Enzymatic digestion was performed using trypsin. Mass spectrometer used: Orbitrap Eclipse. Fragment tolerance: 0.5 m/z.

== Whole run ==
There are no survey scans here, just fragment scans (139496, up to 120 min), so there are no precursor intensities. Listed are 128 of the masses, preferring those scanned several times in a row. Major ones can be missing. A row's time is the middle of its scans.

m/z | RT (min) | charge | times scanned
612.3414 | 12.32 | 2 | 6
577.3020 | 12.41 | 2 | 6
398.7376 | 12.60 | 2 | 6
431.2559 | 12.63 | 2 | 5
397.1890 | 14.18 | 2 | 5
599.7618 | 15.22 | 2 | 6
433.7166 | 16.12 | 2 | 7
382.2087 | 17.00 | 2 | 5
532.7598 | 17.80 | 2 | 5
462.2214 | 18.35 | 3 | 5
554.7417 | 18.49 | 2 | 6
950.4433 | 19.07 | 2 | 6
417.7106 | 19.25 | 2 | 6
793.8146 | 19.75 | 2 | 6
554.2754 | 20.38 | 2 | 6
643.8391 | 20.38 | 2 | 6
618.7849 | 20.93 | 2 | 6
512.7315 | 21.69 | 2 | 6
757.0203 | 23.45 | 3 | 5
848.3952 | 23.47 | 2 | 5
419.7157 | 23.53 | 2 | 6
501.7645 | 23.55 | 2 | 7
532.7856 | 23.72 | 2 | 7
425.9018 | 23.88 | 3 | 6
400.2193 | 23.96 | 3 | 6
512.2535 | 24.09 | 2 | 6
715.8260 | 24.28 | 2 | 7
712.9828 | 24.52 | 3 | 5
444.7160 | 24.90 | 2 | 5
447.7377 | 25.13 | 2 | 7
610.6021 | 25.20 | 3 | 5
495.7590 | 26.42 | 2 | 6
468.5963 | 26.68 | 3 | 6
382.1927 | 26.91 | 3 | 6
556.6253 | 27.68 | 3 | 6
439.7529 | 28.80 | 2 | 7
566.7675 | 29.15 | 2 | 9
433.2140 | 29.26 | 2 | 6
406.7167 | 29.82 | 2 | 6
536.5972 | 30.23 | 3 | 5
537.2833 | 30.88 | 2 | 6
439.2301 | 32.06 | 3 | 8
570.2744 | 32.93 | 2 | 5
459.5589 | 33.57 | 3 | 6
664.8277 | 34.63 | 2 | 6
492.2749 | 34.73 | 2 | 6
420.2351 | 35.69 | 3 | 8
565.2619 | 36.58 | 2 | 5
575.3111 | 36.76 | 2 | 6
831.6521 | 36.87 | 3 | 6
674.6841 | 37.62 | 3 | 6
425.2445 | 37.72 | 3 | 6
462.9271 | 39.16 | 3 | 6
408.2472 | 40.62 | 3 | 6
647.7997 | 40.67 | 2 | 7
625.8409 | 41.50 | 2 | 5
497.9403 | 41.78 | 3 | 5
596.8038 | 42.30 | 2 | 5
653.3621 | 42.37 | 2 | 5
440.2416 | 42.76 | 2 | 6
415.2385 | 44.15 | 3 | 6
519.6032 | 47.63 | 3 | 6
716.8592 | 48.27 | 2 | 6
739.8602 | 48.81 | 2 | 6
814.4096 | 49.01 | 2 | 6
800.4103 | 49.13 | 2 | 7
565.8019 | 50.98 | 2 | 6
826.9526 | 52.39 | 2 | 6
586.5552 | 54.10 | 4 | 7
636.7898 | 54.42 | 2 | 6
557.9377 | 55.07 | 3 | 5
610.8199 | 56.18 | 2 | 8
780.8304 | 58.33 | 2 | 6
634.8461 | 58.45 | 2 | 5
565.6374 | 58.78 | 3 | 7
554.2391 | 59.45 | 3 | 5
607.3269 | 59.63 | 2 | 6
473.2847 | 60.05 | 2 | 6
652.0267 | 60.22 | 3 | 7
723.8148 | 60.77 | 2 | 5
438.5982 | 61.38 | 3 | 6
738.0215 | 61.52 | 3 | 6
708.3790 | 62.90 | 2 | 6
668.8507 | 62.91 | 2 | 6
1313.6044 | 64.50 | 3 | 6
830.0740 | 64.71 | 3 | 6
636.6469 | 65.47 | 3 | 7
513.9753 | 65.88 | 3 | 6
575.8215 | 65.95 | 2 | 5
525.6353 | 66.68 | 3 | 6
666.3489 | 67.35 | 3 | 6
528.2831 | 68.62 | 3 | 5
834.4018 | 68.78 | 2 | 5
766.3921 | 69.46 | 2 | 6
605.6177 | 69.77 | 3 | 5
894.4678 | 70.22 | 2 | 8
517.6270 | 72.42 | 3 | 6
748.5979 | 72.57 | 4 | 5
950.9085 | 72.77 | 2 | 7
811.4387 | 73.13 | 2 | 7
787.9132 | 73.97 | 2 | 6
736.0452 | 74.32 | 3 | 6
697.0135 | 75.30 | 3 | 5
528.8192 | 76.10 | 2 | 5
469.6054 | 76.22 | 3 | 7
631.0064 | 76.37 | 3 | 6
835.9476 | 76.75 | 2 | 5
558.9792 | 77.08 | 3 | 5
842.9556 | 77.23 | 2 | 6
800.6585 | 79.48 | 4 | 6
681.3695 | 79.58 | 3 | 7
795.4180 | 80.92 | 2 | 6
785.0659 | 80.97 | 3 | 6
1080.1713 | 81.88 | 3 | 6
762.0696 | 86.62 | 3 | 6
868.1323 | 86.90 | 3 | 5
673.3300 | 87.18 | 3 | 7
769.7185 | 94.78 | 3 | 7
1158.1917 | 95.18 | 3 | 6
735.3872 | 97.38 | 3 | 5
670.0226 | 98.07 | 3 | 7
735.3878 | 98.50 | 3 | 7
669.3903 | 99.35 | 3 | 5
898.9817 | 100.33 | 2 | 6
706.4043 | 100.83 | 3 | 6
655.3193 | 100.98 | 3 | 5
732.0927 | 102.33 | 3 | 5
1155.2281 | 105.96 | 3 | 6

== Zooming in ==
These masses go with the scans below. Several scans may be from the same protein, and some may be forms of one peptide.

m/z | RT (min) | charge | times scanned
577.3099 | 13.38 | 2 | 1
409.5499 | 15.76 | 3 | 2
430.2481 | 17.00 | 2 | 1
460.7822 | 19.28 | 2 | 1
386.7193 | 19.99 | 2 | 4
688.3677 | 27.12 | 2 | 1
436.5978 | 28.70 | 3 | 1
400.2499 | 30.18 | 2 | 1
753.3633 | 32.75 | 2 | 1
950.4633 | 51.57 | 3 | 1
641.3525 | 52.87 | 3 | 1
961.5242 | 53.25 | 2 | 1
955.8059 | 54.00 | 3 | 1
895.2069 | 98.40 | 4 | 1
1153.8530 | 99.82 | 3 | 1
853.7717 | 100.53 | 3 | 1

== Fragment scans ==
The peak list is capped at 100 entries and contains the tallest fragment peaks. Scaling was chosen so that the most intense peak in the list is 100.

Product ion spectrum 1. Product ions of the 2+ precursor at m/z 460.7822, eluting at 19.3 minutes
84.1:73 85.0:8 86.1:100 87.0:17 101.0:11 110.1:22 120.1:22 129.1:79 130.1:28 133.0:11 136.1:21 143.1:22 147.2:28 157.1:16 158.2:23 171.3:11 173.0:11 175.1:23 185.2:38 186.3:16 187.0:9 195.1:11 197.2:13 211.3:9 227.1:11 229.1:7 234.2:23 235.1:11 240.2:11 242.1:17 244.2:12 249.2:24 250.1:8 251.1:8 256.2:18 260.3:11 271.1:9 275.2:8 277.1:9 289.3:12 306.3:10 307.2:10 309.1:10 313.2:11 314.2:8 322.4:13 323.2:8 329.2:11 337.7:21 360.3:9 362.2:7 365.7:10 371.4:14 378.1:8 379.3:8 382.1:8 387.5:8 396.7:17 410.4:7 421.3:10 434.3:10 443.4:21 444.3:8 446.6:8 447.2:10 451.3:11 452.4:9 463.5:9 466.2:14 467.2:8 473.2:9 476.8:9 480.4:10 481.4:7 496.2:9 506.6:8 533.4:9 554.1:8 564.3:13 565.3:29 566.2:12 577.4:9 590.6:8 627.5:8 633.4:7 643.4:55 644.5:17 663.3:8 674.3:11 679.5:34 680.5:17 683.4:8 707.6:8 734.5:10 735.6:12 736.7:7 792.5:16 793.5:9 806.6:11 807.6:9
Match: KIEVYLR
Chance of being right: 0.85
Alternative assignments: nothing close
Annotation: immonium L/I 86.1, a1 101.0, immonium Y 136.1, y1-H2O 157.1, y1 175.1, b2 242.1, b3 371.4, y3 451.3, b5 633.4, y5 679.5, y5 M+1 680.5, y6 792.5, y6 M+1 793.5

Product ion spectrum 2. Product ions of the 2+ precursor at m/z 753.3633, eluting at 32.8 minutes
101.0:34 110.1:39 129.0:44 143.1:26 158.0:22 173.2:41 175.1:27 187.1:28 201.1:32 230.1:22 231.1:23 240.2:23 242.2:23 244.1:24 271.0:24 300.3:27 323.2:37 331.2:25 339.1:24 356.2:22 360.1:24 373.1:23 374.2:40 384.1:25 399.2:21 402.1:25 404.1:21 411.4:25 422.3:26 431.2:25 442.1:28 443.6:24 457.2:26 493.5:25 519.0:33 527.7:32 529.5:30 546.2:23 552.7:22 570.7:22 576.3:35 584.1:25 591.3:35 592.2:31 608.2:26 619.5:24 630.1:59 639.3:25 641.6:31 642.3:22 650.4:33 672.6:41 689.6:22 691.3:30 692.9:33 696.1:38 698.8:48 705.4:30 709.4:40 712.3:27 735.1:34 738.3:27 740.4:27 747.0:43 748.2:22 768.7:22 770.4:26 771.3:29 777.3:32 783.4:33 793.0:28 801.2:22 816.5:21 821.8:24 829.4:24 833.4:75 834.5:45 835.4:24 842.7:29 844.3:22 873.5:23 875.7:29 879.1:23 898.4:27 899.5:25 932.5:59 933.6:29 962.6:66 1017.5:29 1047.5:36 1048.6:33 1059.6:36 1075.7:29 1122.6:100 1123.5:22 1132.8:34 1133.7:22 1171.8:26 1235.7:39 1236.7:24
Match: AAQLC[Carbamidomethyl]GAGM[Oxidation]AAVVDR
Chance of being right: 0.99
Alternative assignments: nothing close
Annotation: b2 143.1, y1 175.1, b8-NH3 712.3, y7 777.3, y8-H2O 816.5, y8 834.5, y8 M+1 835.4, y10 962.6, y11 1122.6, y11 M+1 1123.5, y12 1235.7, y12 M+1 1236.7

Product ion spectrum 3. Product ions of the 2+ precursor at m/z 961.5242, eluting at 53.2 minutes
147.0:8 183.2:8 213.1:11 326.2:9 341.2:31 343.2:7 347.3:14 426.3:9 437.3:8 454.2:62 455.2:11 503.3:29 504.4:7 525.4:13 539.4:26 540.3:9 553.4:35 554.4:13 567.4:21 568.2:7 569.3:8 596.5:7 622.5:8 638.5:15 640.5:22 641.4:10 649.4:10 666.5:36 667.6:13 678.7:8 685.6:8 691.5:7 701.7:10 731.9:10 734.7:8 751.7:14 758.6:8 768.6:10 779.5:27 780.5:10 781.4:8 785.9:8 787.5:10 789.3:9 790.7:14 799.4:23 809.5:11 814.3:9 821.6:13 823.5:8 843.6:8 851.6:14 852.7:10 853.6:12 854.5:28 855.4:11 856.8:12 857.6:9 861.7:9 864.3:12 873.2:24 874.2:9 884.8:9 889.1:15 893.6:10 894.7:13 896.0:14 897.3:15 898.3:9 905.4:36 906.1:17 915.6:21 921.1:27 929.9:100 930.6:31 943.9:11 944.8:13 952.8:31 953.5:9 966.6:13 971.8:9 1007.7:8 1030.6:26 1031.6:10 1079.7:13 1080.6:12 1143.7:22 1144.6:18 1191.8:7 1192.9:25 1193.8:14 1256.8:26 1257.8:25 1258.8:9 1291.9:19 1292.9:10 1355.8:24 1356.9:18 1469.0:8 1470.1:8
Match: IPDQLVILDM[Oxidation]KHGVEAK
Chance of being right: 0.99
Alternative assignments: nothing close
Annotation: y1 147.0, a2 183.2, b3 326.2, y3 347.3, a4 426.3, b4-NH3 437.3, b4 454.2, b4 M+1 455.2, y5 503.3, y5 M+1 504.4, a5 539.4, b5 567.4, b5 M+1 568.2, y6-H2O 622.5, a6 638.5, y6 640.5, y6 M+1 641.4, b6-NH3 649.4, b6 666.5, b6 M+1 667.6, y12(2+) 678.7, y7 768.6, b7 779.5, b7 M+1 780.5, y15(2+) 856.8, y16(2+) 905.4, y8 915.6, precursor-H2O(2+) 952.8, b9 1007.7, y9 1030.6, y9 M+1 1031.6, y10 1143.7, y10 M+1 1144.6, y11 1256.8, y11 M+1 1257.8, y12 1355.8, y12 M+1 1356.9, y13 1469.0, y13 M+1 1470.1

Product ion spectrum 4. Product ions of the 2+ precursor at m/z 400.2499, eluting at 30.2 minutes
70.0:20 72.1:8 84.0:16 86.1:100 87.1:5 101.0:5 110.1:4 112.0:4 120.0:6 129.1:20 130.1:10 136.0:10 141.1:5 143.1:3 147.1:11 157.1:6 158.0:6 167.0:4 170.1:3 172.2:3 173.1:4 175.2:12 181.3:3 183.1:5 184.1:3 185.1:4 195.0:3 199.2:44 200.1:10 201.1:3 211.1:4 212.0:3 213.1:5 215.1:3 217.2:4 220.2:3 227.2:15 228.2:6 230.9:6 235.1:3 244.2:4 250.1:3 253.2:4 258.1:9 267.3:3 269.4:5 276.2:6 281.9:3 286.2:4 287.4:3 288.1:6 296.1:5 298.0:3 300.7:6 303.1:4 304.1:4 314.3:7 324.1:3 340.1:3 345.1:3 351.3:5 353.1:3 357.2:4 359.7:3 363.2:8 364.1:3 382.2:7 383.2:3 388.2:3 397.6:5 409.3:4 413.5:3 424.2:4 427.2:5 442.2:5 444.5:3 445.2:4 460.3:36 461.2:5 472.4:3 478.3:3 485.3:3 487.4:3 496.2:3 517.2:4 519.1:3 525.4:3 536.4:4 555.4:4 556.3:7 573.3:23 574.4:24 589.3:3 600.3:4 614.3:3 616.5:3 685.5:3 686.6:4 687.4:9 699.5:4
Match: LILPSEK
Chance of being right: 0.90
Alternative assignments: nothing close
Annotation: immonium P 70.0, y1-H2O 129.1, y1 147.1, a2 199.2, b2 227.2, y2-H2O 258.1, y2 276.2, y3 363.2, y4-H2O 442.2, y4 460.3, y4 M+1 461.2, y5 573.3

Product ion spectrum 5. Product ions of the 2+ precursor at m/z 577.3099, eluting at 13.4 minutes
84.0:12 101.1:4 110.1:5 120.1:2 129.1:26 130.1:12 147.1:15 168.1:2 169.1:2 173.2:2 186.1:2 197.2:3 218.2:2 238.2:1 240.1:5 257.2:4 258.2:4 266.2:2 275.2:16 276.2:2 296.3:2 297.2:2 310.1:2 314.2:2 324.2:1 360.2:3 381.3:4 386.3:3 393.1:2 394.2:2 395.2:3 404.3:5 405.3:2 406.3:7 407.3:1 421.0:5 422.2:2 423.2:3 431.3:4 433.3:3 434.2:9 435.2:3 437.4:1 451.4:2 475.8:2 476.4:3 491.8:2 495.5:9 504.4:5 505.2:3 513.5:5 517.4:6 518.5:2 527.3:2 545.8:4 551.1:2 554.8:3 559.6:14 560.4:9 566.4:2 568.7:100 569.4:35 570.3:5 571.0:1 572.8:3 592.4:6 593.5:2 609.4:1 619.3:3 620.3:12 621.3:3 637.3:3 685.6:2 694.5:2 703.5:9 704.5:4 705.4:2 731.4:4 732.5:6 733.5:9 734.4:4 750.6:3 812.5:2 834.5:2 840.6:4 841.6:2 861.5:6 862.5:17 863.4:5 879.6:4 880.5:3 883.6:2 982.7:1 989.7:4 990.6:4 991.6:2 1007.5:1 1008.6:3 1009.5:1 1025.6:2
Match: QGQHWLEKK
Chance of being right: 0.99
Alternative assignments: nothing close
Annotation: a1 101.1, immonium H 110.1, y1-H2O 129.1, y1 147.1, b2-NH3 169.1, y2-H2O 257.2, y2 275.2, b3-H2O 296.3, y3-H2O 386.3, y3 404.3, b4-H2O 433.3, b4-NH3 434.2, b4-NH3 M+1 435.2, b8-H2O(2+) 495.5, y4 517.4, y4 M+1 518.5, precursor-H2O(2+) 568.7, b5-H2O 619.3, b5-NH3 620.3, b5-NH3 M+1 621.3, b5 637.3, y5 703.5, y5 M+1 704.5, b6-H2O 732.5, b6-NH3 733.5, b6-NH3 M+1 734.4, b6 750.6, y6 840.6, y6 M+1 841.6, b7-H2O 861.5, b7-NH3 862.5, b7-NH3 M+1 863.4, b7 879.6, b7 M+1 880.5, b8-H2O 989.7, b8-NH3 990.6, b8-NH3 M+1 991.6, y8-NH3 1008.6, y8-NH3 M+1 1009.5

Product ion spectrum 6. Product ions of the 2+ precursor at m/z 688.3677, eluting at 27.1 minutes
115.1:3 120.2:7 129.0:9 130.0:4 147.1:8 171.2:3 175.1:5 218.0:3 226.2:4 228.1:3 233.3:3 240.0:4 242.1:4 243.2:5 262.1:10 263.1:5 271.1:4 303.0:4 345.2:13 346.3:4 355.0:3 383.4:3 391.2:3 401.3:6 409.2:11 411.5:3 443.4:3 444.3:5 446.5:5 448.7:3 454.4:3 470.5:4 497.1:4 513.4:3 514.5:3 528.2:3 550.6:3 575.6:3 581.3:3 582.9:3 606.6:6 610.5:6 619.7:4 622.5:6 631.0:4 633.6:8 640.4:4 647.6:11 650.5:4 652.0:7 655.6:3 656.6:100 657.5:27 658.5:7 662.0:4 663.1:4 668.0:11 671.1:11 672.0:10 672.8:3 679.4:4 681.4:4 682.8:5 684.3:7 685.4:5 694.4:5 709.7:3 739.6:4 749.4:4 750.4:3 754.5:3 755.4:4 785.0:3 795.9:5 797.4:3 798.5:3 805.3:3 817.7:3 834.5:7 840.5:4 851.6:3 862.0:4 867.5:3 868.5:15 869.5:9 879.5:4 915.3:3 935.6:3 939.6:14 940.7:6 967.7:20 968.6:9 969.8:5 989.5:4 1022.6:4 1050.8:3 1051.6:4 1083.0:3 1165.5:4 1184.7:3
Match: LIRDEGLAVM[Oxidation]DK
Chance of being right: 0.85
Alternative assignments: nothing close
Annotation: y1-H2O 129.0, y1 147.1, y2 262.1, b3 383.4, y3-H2O 391.2, y3 409.2, b6 684.3, y7 749.4, b7 797.4, a8 840.5, b8-NH3 851.6, b8 868.5, b8 M+1 869.5, a9 939.6, b9 967.7, b9 M+1 968.6

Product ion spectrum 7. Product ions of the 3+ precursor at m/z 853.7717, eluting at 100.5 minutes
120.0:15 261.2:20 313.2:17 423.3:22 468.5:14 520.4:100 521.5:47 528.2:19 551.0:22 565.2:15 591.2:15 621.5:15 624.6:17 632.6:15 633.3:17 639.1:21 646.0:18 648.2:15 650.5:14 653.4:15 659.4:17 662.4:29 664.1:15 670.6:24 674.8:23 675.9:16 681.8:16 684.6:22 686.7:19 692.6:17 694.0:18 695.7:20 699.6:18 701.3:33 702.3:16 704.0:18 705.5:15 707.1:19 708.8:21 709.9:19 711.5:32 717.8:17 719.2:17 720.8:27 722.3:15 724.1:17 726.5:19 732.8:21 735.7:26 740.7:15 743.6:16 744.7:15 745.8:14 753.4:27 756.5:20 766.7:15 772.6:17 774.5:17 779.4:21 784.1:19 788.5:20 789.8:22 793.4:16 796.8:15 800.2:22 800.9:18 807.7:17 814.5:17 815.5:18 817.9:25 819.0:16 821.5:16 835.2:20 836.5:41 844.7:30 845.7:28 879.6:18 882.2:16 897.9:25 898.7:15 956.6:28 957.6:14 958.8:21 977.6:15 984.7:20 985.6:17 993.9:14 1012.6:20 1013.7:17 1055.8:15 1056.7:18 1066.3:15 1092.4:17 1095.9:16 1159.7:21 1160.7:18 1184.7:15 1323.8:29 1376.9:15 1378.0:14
Match: IGIAAQM[Oxidation]LGLAQGC[Carbamidomethyl]FDYTIPYIK
Chance of being right: 0.99
Alternative assignments: nothing close
Annotation: immonium F 120.0, y3 423.3, y4 520.4, y4 M+1 521.5, y5 633.3, b7 or b14(2+) 701.3, b15(2+) 774.5, y13(2+) 788.5, b8 814.5, b10 984.7, y8 1012.6, b11 1055.8, y9 1159.7, y9 M+1 1160.7

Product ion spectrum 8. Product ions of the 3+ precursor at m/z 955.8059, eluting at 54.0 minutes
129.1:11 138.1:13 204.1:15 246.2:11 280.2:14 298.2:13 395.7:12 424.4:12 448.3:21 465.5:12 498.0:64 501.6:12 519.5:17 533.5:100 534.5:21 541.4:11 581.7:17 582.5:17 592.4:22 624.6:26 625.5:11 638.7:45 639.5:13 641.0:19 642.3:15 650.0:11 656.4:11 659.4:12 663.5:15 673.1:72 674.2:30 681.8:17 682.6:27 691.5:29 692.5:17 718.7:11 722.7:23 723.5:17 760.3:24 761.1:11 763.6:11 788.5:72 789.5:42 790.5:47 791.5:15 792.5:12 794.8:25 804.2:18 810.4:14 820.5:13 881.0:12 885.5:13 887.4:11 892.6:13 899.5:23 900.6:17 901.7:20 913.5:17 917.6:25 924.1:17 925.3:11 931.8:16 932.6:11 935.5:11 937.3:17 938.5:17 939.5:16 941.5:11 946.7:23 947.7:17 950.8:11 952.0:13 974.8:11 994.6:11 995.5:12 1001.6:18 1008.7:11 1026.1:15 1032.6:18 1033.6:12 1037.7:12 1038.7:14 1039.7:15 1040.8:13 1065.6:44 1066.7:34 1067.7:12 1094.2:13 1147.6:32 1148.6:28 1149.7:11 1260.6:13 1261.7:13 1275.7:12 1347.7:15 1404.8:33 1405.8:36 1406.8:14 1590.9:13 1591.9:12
Match: RLGQHVVGM[Oxidation]APLSVGSLDDEPGGEAETK
Chance of being right: 0.99
Alternative assignments: nothing close
Annotation: b8(2+) 424.4, y4 448.3, b9(2+) 498.0, b10(2+) 533.5, b5 592.4, b12(2+) 638.7, b6 or y7 691.5, b14-H2O(2+) 722.7, b15(2+) 760.3, y8 788.5, y8 M+1 789.5, b7 790.5, b7 M+1 791.5, b18(2+) or y9 917.6, b9 994.6, y10 1032.6, y10 M+1 1033.6, a10 1037.7, y21(2+) 1038.7, b20(2+) 1039.7, b10 1065.6, b10 M+1 1066.7, y11 1147.6, y11 M+1 1148.6, y12 1260.6, b12 1275.7, y13 1347.7, y14 1404.8, y14 M+1 1405.8, y16 1590.9, y16 M+1 1591.9

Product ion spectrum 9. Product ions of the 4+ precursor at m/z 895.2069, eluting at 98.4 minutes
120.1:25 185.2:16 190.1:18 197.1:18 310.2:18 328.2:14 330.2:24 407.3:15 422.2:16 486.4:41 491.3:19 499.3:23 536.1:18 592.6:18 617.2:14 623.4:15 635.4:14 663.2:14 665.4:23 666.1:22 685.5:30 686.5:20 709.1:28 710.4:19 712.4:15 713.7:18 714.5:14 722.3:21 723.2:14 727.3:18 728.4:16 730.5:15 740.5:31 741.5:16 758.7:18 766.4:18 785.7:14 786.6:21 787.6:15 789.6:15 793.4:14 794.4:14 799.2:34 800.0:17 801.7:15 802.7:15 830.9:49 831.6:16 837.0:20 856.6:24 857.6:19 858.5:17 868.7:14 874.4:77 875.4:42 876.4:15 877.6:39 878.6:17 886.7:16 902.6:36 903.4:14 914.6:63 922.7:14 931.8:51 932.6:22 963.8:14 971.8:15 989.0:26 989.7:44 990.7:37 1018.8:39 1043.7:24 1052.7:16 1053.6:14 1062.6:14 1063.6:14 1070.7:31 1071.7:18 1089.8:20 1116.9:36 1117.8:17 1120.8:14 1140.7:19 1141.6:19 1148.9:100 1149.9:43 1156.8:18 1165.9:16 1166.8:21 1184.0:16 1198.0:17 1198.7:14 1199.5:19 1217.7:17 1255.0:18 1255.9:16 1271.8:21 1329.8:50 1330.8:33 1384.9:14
Match: QLSPTEAFPVLVGDM[Oxidation]DN[Deamidated]SGSLNAQVIHQLGPGLR
Chance of being right: 0.45
Alternative assignments: QLSPTEAFPVLVGDM[Oxidation]DNSGSLN[Deamidated]AQVIHQLGPGLR [0.40]
Annotation under the best match: immonium F 120.1, b9(2+) 486.4, y5 499.3, b7-NH3 710.4, y7 740.5, y7 M+1 741.5, y14(2+) 758.7, y23(3+) 799.2, y17(2+) or b8 874.4, y8 877.6, y8 M+1 878.6, y26(3+) 902.6, y18(2+) 931.8, y9 990.7, y20(2+) 1062.6, b10 1070.7, y10 1089.8, y22(2+) 1148.9, y11 1217.7, y24(2+) 1255.0, y12-NH3 1271.8, y13-H2O 1384.9

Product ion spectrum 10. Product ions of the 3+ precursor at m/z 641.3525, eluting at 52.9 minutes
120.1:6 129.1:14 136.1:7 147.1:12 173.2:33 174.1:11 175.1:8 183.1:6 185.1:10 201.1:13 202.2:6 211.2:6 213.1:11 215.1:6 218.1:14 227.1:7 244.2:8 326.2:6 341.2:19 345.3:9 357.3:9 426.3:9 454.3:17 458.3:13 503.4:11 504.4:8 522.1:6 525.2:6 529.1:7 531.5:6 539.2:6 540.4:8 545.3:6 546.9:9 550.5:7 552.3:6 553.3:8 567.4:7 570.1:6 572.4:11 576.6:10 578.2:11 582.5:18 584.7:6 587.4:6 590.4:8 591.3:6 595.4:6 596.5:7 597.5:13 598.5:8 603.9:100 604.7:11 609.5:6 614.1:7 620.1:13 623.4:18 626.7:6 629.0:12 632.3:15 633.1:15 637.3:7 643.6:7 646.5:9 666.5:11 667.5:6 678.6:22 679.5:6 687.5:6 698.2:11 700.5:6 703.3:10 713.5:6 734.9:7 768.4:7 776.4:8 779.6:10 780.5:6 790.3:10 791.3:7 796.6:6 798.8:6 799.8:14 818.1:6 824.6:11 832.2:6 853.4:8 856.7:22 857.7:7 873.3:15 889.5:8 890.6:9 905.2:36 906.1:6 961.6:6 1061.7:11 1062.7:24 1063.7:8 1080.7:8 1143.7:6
Same neutral mass as scan 3, at another charge and at about the same time. The peaks in common include that scan's b7, y1, y5, y7, y10, y12(2+), y15(2+) and y16(2+).
Match: IPDQLVILDM[Oxidation]KHGVEAK
Chance of being right: 0.99
Alternative assignments: nothing close
Annotation: y1-H2O 129.1, y1 147.1, a2 183.1, y2-NH3 201.1, b2 211.2, y2 218.1, b3 326.2, b4 454.3, y8(2+) 458.3, y5 503.4, b5 567.4, y10(2+) 572.4, b10(2+) 578.2, y16(3+) 603.9, y6-NH3 623.4, y11(2+) 629.0, b6 666.5, b6 M+1 667.5, y12(2+) 678.6, y13(2+) 734.9, y7 768.4, b7 779.6, b7 M+1 780.5, y15(2+) 856.7, y16(2+) 905.2, y10 1143.7

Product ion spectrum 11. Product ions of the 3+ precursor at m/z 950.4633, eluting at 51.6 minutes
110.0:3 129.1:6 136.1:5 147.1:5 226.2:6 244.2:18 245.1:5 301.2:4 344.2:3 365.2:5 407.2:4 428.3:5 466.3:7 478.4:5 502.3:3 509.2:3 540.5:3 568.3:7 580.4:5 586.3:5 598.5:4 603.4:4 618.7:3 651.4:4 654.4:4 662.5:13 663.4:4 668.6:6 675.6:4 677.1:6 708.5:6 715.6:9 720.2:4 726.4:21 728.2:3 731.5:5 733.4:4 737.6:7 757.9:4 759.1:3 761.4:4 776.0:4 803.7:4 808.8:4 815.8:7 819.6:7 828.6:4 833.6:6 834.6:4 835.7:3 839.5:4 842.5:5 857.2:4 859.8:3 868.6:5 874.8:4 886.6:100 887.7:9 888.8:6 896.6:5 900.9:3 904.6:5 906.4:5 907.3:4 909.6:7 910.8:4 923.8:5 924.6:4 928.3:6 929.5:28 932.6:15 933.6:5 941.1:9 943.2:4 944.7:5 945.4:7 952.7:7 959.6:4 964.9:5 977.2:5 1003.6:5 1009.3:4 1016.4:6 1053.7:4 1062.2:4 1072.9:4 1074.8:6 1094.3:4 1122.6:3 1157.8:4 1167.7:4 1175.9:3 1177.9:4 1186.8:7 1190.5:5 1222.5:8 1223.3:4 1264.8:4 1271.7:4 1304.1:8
Match: KEGGQYGLVAAC[Carbamidomethyl]AAGGQGHAM[Oxidation]IVEAYPK
Chance of being right: 0.99
Alternative assignments: nothing close
Annotation: y1 147.1, y2 244.2, y4 478.4, b22(3+) 715.6, y7 819.6, b8 833.6, b8 M+1 834.6, b9 932.6, b9 M+1 933.6, b10 1003.6, b11 1074.8, b25(2+) 1222.5

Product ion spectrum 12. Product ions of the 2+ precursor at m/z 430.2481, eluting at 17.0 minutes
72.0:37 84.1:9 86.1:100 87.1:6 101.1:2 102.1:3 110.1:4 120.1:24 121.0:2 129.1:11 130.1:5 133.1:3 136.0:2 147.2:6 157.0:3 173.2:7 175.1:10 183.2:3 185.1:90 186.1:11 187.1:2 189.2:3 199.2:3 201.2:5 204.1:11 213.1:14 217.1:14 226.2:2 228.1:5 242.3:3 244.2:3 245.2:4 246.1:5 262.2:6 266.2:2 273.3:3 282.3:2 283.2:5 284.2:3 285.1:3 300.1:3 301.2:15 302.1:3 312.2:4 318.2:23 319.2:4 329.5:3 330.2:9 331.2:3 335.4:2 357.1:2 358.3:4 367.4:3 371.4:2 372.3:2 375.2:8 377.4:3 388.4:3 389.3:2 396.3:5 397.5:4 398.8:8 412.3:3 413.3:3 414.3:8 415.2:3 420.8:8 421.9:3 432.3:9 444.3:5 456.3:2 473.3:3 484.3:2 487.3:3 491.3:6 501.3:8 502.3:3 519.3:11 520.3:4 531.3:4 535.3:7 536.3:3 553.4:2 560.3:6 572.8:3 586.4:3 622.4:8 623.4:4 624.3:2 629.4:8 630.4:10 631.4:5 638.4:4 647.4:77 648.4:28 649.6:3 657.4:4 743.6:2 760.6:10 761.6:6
Match: VISELNGK
Chance of being right: 0.90
Alternative assignments: nothing close
Annotation: immonium L/I 86.1, y1-H2O 129.1, y1 147.2, a2 185.1, y2 204.1, b2 213.1, y3-NH3 301.2, y3 318.2, y4-NH3 414.3, y5 560.3, y6-H2O 629.4, y6-NH3 630.4, y6-NH3 M+1 631.4, b6-H2O 638.4, y6 647.4, y6 M+1 648.4, y7 760.6, y7 M+1 761.6

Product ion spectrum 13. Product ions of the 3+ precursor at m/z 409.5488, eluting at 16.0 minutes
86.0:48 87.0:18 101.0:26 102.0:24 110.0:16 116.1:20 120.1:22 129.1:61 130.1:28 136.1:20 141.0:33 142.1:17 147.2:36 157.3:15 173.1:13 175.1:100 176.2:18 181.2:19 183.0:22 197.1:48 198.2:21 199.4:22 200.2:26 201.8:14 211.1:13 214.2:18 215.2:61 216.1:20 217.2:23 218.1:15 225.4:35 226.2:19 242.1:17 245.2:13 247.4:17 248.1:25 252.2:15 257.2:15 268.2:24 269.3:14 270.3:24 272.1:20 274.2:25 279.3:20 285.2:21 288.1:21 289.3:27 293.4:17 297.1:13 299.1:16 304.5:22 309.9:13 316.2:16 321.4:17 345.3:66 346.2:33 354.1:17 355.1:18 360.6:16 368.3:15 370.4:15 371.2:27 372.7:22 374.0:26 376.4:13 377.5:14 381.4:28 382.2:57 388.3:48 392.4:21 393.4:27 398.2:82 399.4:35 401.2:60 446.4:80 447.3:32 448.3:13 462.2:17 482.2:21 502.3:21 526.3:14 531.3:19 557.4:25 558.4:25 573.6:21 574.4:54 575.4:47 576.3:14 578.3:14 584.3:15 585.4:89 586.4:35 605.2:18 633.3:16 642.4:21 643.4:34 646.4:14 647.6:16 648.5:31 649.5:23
Match: QRLPM[Oxidation]PSPER
Chance of being right: 0.98
Alternative assignments: nothing close
Annotation: immonium L/I 86.0, y1 175.1, a2 257.2, b2 285.2, y5(2+) 293.4, b6(2+) or a3 370.4, b3 398.2, y3 401.2, y5 585.4, y5 M+1 586.4, b5 642.4

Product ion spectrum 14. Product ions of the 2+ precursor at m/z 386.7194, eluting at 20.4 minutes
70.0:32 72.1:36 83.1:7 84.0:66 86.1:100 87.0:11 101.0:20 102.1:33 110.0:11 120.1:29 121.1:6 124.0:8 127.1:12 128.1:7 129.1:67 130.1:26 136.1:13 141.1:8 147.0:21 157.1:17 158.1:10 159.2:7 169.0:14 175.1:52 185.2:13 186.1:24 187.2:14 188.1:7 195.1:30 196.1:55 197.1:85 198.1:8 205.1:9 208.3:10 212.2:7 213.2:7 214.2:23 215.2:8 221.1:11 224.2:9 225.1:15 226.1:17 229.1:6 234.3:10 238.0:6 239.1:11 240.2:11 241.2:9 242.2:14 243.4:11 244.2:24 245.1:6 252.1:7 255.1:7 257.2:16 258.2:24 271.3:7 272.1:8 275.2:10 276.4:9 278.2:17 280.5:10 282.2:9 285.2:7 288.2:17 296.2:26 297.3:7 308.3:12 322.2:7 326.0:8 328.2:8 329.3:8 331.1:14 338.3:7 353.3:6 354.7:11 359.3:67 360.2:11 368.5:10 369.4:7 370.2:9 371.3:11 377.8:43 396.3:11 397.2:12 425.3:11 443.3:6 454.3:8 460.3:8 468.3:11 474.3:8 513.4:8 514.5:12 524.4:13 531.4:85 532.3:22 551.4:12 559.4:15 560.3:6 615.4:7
Match: QIGDALR
Chance of being right: 0.95
Alternative assignments: nothing close
Annotation: immonium L/I 86.1, a1 101.0, y1 175.1, a2 214.2, b2-H2O 224.2, b2-NH3 225.1, b2 242.2, b3-NH3 282.2, y2 288.2, y3 359.3, y3 M+1 360.2, precursor-H2O(2+) 377.8, b4-H2O 396.3, b4-NH3 397.2, b5-NH3 468.3, y4 474.3, y5 531.4, y5 M+1 532.3

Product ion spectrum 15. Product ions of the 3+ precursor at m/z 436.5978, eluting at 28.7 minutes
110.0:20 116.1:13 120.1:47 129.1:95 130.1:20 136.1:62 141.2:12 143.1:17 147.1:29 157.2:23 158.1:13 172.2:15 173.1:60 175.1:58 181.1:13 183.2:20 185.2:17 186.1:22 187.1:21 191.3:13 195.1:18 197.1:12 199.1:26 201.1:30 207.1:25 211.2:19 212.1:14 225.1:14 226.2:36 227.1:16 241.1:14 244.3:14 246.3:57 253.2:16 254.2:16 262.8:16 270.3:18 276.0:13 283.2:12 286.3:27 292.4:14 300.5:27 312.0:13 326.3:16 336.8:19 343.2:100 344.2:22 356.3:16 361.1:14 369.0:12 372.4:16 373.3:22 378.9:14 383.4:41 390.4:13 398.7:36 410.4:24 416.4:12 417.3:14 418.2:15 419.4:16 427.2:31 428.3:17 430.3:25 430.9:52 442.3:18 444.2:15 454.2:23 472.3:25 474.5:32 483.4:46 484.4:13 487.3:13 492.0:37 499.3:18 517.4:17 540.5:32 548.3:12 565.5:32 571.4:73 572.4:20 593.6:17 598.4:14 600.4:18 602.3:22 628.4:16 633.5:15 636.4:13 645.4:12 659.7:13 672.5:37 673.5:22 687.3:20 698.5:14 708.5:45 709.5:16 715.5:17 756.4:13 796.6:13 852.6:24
Match: LRLPLDKEPAR
Chance of being right: 0.98
Alternative assignments: nothing close
Annotation: y1-H2O 157.2, y1 175.1, y2 246.3, b2-NH3 253.2, b2 270.3, y3-NH3 326.3, y3 343.2, b3 383.4, precursor-H2O(3+) 430.9, y4 472.3, b8-H2O(2+) 474.5, b8(2+) 483.4, b5 593.6, y5 600.4, b6 708.5, b6 M+1 709.5, y6 715.5

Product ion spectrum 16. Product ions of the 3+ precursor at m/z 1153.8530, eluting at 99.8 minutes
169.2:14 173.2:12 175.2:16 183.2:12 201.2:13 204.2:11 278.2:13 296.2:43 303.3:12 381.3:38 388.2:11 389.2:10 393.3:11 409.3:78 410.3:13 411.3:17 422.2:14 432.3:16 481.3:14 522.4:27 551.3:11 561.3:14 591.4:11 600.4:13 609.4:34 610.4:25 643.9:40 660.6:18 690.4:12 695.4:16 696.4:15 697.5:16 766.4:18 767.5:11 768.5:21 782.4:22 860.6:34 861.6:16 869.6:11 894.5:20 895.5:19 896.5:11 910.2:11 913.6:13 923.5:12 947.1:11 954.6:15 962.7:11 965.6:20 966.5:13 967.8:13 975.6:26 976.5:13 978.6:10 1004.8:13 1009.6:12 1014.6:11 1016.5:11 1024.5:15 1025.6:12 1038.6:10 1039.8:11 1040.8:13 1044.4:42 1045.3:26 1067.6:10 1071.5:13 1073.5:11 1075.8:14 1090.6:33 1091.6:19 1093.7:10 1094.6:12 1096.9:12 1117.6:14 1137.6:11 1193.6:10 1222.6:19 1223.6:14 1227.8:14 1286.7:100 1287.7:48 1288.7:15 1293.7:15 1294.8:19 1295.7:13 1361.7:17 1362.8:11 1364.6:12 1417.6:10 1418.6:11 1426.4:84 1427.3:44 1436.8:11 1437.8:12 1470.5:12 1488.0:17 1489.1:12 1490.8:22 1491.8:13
Match: no confident match

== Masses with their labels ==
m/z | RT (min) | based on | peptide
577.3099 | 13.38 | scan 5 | QGQHWLEKK
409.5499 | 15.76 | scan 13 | QRLPM[Oxidation]PSPER
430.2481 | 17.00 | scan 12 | VISELNGK
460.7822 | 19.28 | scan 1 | KIEVYLR
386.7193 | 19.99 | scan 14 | QIGDALR
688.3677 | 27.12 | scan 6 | LIRDEGLAVM[Oxidation]DK
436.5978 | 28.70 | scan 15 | LRLPLDKEPAR
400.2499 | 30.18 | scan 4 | LILPSEK
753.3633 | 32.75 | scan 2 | AAQLC[Carbamidomethyl]GAGM[Oxidation]AAVVDR
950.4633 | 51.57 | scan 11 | KEGGQYGLVAAC[Carbamidomethyl]AAGGQGHAM[Oxidation]IVEAYPK
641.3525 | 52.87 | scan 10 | IPDQLVILDM[Oxidation]KHGVEAK
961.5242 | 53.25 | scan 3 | IPDQLVILDM[Oxidation]KHGVEAK
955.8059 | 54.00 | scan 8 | RLGQHVVGM[Oxidation]APLSVGSLDDEPGGEAETK
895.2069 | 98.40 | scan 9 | QLSPTEAFPVLVGDM[Oxidation]DN[Deamidated]SGSLNAQVIHQLGPGLR (site uncertain)
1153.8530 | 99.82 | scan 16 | not assigned
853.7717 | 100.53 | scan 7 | IGIAAQM[Oxidation]LGLAQGC[Carbamidomethyl]FDYTIPYIK